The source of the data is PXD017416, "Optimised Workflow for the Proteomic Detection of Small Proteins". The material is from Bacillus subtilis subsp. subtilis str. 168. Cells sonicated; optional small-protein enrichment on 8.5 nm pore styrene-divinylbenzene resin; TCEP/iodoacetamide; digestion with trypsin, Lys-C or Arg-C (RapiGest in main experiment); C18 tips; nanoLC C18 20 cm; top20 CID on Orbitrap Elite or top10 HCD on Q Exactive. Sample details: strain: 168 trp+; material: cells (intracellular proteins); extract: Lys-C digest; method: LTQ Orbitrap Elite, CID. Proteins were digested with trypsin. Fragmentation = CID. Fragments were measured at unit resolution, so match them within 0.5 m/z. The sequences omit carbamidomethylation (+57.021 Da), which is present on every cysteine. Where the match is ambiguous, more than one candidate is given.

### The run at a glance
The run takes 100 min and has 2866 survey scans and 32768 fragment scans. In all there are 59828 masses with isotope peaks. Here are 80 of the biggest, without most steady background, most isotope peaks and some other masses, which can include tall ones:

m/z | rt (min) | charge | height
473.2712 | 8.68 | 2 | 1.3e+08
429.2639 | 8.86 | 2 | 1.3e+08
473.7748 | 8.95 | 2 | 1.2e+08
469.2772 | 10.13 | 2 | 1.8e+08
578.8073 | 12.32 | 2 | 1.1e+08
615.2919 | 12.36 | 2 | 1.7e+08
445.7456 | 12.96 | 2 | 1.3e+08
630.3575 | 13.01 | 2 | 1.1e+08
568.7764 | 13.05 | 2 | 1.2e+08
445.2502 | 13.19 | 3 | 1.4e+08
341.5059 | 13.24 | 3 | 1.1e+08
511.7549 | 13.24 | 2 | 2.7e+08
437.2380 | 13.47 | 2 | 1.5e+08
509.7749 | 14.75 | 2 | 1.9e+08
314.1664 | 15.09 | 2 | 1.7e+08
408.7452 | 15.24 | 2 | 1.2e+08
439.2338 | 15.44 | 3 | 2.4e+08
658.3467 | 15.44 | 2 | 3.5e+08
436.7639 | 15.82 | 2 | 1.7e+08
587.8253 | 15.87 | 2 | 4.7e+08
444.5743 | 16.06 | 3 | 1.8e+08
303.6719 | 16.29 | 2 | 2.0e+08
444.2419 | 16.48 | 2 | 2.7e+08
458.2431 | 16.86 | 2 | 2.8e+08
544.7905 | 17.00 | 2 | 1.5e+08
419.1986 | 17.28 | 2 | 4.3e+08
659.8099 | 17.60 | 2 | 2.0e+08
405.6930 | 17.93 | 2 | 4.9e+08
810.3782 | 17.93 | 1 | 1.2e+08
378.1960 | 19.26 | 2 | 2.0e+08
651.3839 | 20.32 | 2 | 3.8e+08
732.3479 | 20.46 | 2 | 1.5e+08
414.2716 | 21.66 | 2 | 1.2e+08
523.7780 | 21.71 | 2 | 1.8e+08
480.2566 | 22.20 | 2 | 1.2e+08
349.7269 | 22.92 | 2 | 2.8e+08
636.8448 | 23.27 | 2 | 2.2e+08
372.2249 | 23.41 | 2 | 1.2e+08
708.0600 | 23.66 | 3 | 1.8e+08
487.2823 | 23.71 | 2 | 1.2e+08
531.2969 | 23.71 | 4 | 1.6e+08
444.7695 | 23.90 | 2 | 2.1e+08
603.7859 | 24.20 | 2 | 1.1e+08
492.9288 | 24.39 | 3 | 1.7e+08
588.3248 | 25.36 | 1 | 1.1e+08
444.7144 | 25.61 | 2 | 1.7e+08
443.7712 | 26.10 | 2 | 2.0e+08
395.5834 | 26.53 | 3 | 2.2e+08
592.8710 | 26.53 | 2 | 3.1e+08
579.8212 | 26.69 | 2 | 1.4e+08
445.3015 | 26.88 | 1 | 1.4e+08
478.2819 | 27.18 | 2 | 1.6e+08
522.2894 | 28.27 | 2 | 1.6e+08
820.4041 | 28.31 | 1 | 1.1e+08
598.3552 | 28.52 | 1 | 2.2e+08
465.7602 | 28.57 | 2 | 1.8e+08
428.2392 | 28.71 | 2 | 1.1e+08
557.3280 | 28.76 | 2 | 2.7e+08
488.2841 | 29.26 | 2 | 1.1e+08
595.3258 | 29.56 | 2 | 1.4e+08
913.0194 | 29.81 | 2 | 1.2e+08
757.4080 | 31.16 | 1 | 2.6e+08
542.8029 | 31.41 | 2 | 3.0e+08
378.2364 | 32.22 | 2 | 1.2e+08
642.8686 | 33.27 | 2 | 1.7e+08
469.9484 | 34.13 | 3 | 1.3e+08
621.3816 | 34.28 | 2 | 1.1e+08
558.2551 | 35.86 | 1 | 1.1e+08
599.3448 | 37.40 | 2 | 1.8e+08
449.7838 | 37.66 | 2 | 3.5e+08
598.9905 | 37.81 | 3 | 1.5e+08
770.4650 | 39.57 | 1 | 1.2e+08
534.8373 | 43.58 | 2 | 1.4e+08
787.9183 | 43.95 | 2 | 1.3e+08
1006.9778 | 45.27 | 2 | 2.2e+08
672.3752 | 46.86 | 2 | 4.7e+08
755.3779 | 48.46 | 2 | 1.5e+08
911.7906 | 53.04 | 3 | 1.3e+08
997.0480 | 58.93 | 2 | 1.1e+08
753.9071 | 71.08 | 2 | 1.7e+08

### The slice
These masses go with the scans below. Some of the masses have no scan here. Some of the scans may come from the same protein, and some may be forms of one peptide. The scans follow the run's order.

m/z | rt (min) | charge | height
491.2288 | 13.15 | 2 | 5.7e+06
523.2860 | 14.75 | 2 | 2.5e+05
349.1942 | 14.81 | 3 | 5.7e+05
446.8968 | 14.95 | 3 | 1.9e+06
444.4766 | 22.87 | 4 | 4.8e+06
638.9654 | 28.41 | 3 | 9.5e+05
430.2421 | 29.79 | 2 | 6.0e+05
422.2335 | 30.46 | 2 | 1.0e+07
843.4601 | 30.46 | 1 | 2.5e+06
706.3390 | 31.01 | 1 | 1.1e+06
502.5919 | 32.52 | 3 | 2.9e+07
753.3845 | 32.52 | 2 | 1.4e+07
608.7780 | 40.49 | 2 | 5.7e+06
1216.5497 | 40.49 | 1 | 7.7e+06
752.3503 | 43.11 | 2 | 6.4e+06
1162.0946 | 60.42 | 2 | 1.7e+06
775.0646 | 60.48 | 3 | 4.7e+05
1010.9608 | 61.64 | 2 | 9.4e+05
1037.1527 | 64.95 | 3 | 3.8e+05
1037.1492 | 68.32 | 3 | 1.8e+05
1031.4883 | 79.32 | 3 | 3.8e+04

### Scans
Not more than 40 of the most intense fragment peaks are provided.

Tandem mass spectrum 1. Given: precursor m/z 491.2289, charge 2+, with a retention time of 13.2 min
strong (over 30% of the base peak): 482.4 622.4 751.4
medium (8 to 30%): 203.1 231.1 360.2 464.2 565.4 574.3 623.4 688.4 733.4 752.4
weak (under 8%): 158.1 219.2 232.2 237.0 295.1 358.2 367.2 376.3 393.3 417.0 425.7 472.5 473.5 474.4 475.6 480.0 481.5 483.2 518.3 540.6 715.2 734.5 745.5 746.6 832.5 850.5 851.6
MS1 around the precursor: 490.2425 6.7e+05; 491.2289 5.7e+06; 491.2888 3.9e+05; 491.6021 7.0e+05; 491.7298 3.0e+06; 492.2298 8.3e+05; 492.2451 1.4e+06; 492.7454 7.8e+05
Labelled peaks:
237.0: y2 +SM
393.3: y3 +R
464.2: y4 +A
565.4: y5 +T
622.4: y6 +G
751.4: y7 +E
850.5: y8 +V
231.1: b2 +MV
360.2: b3 +E
518.3: b5 +GT
745.5: b7 +AR
219.2: y2-H2O
733.4: y7-H2O
203.1: a2
482.4: precursor-H2O++
623.4: y6 M+1
734.5: y7-H2O M+1
746.6: b7 M+1
752.4: y7 M+1
851.6: y8 M+1
Proposed sequence: MVEGTARSM 99%
Source protein: Large ribosomal subunit protein uL11 (rplK, Q06796)

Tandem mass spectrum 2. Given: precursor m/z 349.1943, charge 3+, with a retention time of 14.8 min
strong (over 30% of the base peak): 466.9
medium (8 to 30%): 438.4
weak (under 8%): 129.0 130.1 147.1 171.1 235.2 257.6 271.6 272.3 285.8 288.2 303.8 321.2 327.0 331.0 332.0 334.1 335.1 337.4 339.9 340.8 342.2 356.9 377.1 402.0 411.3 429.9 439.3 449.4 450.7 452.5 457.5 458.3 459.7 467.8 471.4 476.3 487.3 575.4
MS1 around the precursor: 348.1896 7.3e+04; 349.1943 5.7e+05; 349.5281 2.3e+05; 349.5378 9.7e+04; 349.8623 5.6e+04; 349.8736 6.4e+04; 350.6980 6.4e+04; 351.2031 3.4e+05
Labelled peaks:
147.1: y1 +K
476.3: y4 +VTE
288.2: y5++ +V
356.9: y6++ +H
438.4: y7++ +Y
466.9: y8++ +G
171.1: b2 +LG
285.8: b5++ +YHV
Proposed sequence: LGYHVVTEK 99%
Source protein: Copper-exporting P-type ATPase (copA, O32220)

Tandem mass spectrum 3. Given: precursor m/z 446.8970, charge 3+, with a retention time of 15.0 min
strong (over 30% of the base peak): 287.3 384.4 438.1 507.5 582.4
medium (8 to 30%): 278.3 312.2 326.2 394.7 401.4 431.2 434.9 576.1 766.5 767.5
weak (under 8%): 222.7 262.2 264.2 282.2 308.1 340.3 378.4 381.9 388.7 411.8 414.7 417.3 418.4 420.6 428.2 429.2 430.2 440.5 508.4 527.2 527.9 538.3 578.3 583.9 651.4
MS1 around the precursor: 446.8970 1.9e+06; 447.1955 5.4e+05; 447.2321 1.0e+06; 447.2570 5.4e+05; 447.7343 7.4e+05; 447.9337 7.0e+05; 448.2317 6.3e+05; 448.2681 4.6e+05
Labelled peaks:
287.3: y4++
401.4: y6++ +LD
507.5: y8++ +PD
576.1: y9++ +H
538.3: b5
651.4: b6 +L
766.5: b7 +D
326.2: b3 or b6++
767.5: b7 M+1
Proposed sequence: STHPDLDERIR 99%
Source protein: Protease HtpX homolog (htpX, O31657)

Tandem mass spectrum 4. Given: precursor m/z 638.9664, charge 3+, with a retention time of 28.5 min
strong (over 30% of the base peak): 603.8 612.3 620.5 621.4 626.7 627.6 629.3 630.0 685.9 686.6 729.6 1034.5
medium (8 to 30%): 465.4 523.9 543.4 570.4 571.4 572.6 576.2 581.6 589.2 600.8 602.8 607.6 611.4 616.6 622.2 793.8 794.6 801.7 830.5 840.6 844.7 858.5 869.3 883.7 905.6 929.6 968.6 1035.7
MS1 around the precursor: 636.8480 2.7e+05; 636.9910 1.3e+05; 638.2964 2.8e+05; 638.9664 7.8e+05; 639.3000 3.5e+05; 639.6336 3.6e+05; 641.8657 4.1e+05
Labelled peaks:
929.6: y8
465.4: y8++
600.8: y11++ +DGV
685.9: y13++ +GL
729.6: y14++ +S
858.5: y16++ +EE
840.6: b16-H2O++
543.4: y10++ or b11++
830.5: y7 or b8
Proposed sequence: QAEESGLDGVVCSVHEAK 90%
Source protein: Orotidine 5'-phosphate decarboxylase (pyrF, P25971)

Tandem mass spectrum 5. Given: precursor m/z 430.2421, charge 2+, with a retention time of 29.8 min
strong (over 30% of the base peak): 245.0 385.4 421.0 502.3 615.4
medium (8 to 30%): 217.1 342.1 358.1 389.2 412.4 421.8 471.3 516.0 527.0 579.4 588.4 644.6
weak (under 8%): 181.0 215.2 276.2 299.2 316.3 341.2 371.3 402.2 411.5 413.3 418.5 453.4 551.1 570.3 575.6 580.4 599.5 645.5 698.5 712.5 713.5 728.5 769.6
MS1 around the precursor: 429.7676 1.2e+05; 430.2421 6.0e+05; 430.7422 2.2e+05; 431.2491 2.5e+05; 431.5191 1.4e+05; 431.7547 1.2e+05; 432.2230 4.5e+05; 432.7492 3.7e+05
Labelled peaks:
276.2: y2 +EK
389.2: y3 +I
502.3: y4 +L
615.4: y5 +L
245.0: b2 +DE
358.1: b3 +L
471.3: b4 +L
371.3: y3-H2O
341.2: b3-NH3
453.4: b4-H2O
217.1: a2
421.0: precursor-H2O++
Proposed sequence: DELLIEK 99%
Source protein: Orotidine 5'-phosphate decarboxylase (pyrF, P25971)

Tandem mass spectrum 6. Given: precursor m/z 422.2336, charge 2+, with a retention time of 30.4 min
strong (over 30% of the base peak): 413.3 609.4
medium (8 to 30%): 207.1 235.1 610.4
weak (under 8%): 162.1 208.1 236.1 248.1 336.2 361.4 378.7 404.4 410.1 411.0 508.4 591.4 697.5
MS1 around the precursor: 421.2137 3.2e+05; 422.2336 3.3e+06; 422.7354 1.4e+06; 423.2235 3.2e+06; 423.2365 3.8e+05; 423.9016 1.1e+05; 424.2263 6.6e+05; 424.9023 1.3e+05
Labelled peaks:
508.4: y4
609.4: y5 +T
235.1: b2 +SF
697.5: b6
207.1: a2
413.3: precursor-H2O++
610.4: y5 M+1
Proposed sequence: SFTFITK 99%
Source protein: Large ribosomal subunit protein uL11 (rplK, Q06796)

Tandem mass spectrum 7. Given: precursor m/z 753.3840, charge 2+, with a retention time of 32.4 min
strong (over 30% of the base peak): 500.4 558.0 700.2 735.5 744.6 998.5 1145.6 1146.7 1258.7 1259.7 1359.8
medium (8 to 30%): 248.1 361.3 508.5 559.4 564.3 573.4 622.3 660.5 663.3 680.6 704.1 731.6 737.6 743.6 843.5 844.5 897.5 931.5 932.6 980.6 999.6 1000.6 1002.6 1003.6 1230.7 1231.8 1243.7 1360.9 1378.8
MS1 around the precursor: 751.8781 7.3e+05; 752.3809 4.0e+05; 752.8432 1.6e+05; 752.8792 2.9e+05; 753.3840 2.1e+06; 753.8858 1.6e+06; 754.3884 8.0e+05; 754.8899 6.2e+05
Against scan 6, this peptide measures about 662.30 Da heavier. Shared peaks include scan 6's y4. Moved by the same mass: scan 6's b2 to 897.5 (b7 here), b6 to 1359.8 (b11 here).
Labelled peaks:
248.1: y2 +TK
361.3: y3 +I
508.5: y4 +F
843.5: y7 +SFT
500.4: y8++ +R
558.0: y9++ +D
1243.7: y10 +E
622.3: y10++
704.1: y11++ +Y
663.3: b5
897.5: b7 +SF
998.5: b8 +T
1145.6: b9 +F
573.4: b9++
1258.7: b10 +I
1359.8: b11 +T
680.6: b11++
980.6: b8-H2O
1230.7: a10
744.6: precursor-H2O++
1146.7: b9 M+1
1259.7: b10 M+1
1360.9: b11 M+1
Proposed sequence: VYEDRSFTFITK 99%
Source protein: Large ribosomal subunit protein uL11 (rplK, Q06796)

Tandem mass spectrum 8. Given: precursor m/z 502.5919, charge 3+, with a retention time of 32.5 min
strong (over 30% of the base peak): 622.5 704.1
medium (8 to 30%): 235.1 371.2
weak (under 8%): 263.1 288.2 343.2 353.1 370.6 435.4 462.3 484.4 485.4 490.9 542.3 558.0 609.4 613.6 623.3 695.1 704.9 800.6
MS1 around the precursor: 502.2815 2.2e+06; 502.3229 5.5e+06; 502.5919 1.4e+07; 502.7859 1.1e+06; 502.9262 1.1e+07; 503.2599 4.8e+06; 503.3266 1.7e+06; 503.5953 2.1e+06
Same neutral mass as scan 7, at another charge and at about the same time. Recurring here: that scan's y9++, y10++ and y11++.
Labelled peaks:
609.4: y5
558.0: y9++
622.5: y10++ +E
704.1: y11++ +Y
263.1: b2 +VY
343.2: y3-H2O
235.1: a2
Proposed sequence: VYEDRSFTFITK 90%
Source protein: Large ribosomal subunit protein uL11 (rplK, Q06796)

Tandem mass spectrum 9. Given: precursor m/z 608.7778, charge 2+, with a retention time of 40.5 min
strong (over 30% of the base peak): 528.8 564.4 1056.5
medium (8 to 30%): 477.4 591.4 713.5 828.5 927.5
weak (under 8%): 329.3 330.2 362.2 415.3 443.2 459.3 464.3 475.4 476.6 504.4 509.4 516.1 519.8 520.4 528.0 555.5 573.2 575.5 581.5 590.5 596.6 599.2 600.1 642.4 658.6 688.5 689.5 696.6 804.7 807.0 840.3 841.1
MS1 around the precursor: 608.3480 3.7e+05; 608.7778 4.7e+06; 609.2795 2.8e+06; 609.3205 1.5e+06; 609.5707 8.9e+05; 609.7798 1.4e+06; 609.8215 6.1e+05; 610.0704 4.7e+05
Labelled peaks:
504.4: y5
575.5: y6 +A
642.4: b6
713.5: b7 +A
828.5: b8 +D
927.5: b9 +V
1056.5: b10 +E
Proposed sequence: MPDLNAADVEAA 90%
Source protein: Large ribosomal subunit protein uL11 (rplK, Q06796)

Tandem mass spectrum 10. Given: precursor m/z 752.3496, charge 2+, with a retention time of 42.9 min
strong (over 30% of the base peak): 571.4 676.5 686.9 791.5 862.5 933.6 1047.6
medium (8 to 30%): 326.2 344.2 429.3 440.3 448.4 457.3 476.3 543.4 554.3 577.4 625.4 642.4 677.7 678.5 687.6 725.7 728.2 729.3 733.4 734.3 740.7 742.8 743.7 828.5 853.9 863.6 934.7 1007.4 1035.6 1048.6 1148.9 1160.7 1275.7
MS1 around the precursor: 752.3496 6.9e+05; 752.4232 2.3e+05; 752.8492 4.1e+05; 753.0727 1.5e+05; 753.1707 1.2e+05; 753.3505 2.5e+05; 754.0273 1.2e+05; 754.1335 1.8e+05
Against scan 9, the neutral mass is about 287.14 Da heavier. Recurring here: that scan's b6 and b8. Shifted by that mass: that scan's y5 to 791.5 (y7 here), y6 to 862.5 (y8 here).
Labelled peaks:
448.4: y4
577.4: y5 +E
676.5: y6 +V
791.5: y7 +D
862.5: y8 +A
933.6: y9 +A
1047.6: y10 +N
1160.7: y11 +L
1275.7: y12 +D
686.9: y13++ +P
344.2: b3 +MPD
457.3: b4 +L
571.4: b5 +N
642.4: b6 +A
828.5: b8 +AD
326.2: b3-H2O
440.3: b4-NH3
554.3: b5-NH3
625.4: b6-NH3
429.3: a4
543.4: a5
743.7: precursor-H2O++
863.6: y8 M+1
934.7: y9 M+1
1048.6: y10 M+1
Proposed sequence: MPDLNAADVEAAMR 99%
Source protein: Large ribosomal subunit protein uL11 (rplK, Q06796)

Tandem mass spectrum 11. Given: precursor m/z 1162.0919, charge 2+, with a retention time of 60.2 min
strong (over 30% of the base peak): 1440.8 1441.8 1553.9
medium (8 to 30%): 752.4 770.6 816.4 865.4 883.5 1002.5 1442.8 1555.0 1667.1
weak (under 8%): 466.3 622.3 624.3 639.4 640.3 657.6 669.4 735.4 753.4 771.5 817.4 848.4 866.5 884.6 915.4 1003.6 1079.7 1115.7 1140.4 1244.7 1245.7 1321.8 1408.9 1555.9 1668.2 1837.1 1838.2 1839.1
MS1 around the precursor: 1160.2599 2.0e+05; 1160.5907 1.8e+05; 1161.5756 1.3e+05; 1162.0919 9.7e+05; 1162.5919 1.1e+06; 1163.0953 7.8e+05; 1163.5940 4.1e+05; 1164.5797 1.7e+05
Labelled peaks:
816.4: y6
915.4: y7 +V
1002.5: y8 +S
1115.7: y9 +I
1244.7: y10 +E
1440.8: y12 +PV
1553.9: y13 +I
1667.1: y14 +I
1837.1: y16 +GL
657.6: b7
770.6: b8 +I
883.5: b9 +I
1079.7: b11 +PV
1321.8: b13 +EI
1408.9: b14 +S
639.4: b7-H2O
752.4: b8-H2O
865.4: b9-H2O
771.5: b8 M+1
817.4: y6 M+1
884.6: b9 M+1
1003.6: y8 M+1
1245.7: y10 M+1
1441.8: y12 M+1
1555.0: y13 M+1
1668.2: y14 M+1
1838.2: y16 M+1
Proposed sequence: TADQAGLIIPVEISVYEDRSF 90%
Source protein: Large ribosomal subunit protein uL11 (rplK, Q06796)

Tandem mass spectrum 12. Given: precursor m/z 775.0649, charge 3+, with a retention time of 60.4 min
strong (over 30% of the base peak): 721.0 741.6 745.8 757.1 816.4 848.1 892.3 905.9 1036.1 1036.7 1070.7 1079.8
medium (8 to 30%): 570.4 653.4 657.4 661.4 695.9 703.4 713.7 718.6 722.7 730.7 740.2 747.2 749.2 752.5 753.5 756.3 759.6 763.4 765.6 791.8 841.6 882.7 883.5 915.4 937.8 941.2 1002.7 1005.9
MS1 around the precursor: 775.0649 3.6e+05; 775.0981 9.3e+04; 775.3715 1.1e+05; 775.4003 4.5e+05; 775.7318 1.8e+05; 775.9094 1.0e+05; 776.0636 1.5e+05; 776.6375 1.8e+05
The same neutral mass as scan 11, in a different charge state and at about the same time. The peaks in common include that scan's b7, b9, y6, y7 and y8.
Labelled peaks:
653.4: y5
816.4: y6 +Y
915.4: y7 +V
1002.7: y8 +S
721.0: y12++
657.4: b7
883.5: b9 +II
661.4: b13++
1036.1: b19++
1079.8: b20++ +S
752.5: b8-H2O
695.9: b14-H2O++
1070.7: b20-H2O++
753.5: b8-H2O M+1
Proposed sequence: TADQAGLIIPVEISVYEDRSF 90%
Source protein: Large ribosomal subunit protein uL11 (rplK, Q06796)

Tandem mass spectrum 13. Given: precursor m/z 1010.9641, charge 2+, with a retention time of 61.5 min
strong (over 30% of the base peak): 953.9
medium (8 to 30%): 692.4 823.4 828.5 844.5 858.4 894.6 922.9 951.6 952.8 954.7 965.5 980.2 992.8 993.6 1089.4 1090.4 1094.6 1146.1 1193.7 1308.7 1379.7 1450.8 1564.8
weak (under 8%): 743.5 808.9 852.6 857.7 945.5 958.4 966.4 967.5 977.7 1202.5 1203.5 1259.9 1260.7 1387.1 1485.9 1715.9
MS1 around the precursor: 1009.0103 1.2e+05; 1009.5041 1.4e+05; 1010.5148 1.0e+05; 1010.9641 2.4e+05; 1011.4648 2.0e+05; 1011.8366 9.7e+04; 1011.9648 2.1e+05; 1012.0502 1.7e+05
Compared with scan 10, the neutral mass is about 517.23 Da heavier. The peaks in common include that scan's b8. Shifted by that mass: that scan's y4 to 965.5 (y9 here), y5 to 1094.6 (y10 here), y6 to 1193.7 (y11 here), y7 to 1308.7 (y12 here), y8 to 1379.7 (y13 here).
Labelled peaks:
692.4: y6
823.4: y7 +M
894.6: y8 +A
965.5: y9 +A
1094.6: y10 +E
1193.7: y11 +V
1308.7: y12 +D
1379.7: y13 +A
1450.8: y14 +A
1564.8: y15 +N
945.5: y18++ +PDL
828.5: b8
1485.9: b14
743.5: b14++
808.9: b15++ +M
1715.9: b16 +V
858.4: b16++
951.6: b18++ +EG
966.4: y9 M+1
Proposed sequence: MPDLNAADVEAAMRMVEGT 99%
Source protein: Large ribosomal subunit protein uL11 (rplK, Q06796)

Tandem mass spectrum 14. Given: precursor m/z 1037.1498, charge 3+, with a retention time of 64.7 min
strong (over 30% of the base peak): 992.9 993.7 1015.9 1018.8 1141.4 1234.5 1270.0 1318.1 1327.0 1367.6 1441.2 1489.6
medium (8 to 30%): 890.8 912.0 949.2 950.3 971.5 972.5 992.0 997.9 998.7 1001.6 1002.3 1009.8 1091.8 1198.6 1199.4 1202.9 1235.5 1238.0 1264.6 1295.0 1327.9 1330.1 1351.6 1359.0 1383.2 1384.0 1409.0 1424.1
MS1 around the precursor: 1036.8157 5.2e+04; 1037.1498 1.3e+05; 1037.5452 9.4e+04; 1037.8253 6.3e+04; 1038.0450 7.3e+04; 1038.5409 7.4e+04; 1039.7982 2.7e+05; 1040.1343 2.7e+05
Labelled peaks:
1264.6: y12
890.8: y16++
992.0: y18++ +AM
1091.8: y20++ +EA
1141.4: y21++ +V
1198.6: y22++ +D
1234.5: y23++ +A
1270.0: y24++ +A
1327.0: y25++ +N[+0.9840]
1384.0: y26++ +L
1441.2: y27++ +D
1489.6: y28++ +P
1002.3: b19++
1318.1: b25++
1367.6: b26++ +V
1424.1: b27++ +I
992.9: b28+++ +E
Proposed sequence: MPDLN[+0.9840]AADVEAAMRMVEGTARSM[+15.9949]GIVIED 40% or none of these 60%
Source protein: Large ribosomal subunit protein uL11 (rplK, Q06796), if the peptide is right

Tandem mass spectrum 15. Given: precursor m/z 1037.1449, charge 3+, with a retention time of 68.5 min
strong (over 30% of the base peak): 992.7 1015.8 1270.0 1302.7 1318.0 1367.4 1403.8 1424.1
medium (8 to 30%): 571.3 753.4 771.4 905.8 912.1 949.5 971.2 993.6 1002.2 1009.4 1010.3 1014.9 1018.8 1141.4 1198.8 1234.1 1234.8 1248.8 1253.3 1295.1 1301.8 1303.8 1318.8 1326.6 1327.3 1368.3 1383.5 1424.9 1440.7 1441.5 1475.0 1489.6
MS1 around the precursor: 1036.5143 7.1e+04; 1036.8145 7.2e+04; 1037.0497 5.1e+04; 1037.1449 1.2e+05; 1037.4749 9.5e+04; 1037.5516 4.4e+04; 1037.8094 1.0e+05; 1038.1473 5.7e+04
Labelled peaks:
1248.8: y12
1141.4: y21++
1198.8: y22++ +D
1234.1: y23++ +A
1270.0: y24++ +A
1327.3: y25++ +N[+0.9840]
1383.5: y26++ +L
1441.5: y27++ +D
1489.6: y28++ +P
1010.3: b19++
1318.0: b25++
1367.4: b26++ +V
1424.1: b27++ +I
Proposed sequence: MPDLN[+0.9840]AADVEAAMRM[+15.9949]VEGTARSMGIVIED 30% or none of these 70%
Source protein: Large ribosomal subunit protein uL11 (rplK, Q06796), if the peptide is right

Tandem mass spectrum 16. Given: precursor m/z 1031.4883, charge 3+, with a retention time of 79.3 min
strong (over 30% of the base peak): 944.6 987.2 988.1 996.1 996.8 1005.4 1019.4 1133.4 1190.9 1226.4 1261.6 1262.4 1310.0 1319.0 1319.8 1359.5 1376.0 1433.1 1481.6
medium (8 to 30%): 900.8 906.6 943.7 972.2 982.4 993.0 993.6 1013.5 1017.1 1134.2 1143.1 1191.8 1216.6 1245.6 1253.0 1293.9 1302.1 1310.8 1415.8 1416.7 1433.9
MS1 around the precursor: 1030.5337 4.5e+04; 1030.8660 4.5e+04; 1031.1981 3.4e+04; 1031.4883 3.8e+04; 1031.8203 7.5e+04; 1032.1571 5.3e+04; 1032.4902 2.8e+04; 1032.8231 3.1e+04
Labelled peaks:
1133.4: y21++
1190.9: y22++ +D
1226.4: y23++ +A
1261.6: y24++ +A
1319.0: y25++ +N
1433.1: y27++ +DL
1481.6: y28++ +P
1359.5: b26++
906.6: b26+++
1415.8: b27++ +I
993.0: b19-H2O++
1019.4: y9 or y19++
Proposed sequence: MPDLNAADVEAAMRMVEGTARSMGIVIED 90%
Source protein: Large ribosomal subunit protein uL11 (rplK, Q06796)

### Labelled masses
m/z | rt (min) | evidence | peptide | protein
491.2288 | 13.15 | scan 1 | MVEGTARSM | rplK
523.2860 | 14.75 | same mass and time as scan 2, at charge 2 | LGYHVVTEK | copA
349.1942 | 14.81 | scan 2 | LGYHVVTEK | copA
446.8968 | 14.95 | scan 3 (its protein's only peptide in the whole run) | STHPDLDERIR | htpX (rests on one peptide)
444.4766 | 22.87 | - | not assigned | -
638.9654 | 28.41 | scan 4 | QAEESGLDGVVCSVHEAK | pyrF
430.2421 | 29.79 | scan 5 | DELLIEK | pyrF
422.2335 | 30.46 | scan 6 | SFTFITK | rplK
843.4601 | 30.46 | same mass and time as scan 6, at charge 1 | SFTFITK | rplK
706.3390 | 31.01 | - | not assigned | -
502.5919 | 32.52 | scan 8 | VYEDRSFTFITK | rplK
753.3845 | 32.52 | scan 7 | VYEDRSFTFITK | rplK
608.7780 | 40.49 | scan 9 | MPDLNAADVEAA | rplK
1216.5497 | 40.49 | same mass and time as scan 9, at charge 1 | MPDLNAADVEAA | rplK
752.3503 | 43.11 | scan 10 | MPDLNAADVEAAMR | rplK
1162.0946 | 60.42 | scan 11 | TADQAGLIIPVEISVYEDRSF | rplK
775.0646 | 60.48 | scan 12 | TADQAGLIIPVEISVYEDRSF | rplK
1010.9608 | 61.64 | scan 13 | MPDLNAADVEAAMRMVEGT | rplK
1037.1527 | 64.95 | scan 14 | MPDLN[+0.9840]AADVEAAMRMVEGTARSM[+15.9949]GIVIED (only a guess) | rplK, if the peptide is right
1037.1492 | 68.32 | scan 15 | MPDLN[+0.9840]AADVEAAMRM[+15.9949]VEGTARSMGIVIED (only a guess) | rplK, if the peptide is right
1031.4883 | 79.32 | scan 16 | MPDLNAADVEAAMRMVEGTARSMGIVIED | rplK

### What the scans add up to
- Scans 1, 6, 7, 8, 9, 10, 11, 12, 13 and 16: 8 peptides of Large ribosomal subunit protein uL11 (rplK, Q06796). These scans cover residues 46-71 and 113-141 of its 141 residues. Scans 14 and 15 may belong here too.
- Scans 4 and 5: 2 peptides of Orotidine 5'-phosphate decarboxylase (pyrF, P25971). These scans cover residues 132-138 and 150-167 of its 239 residues.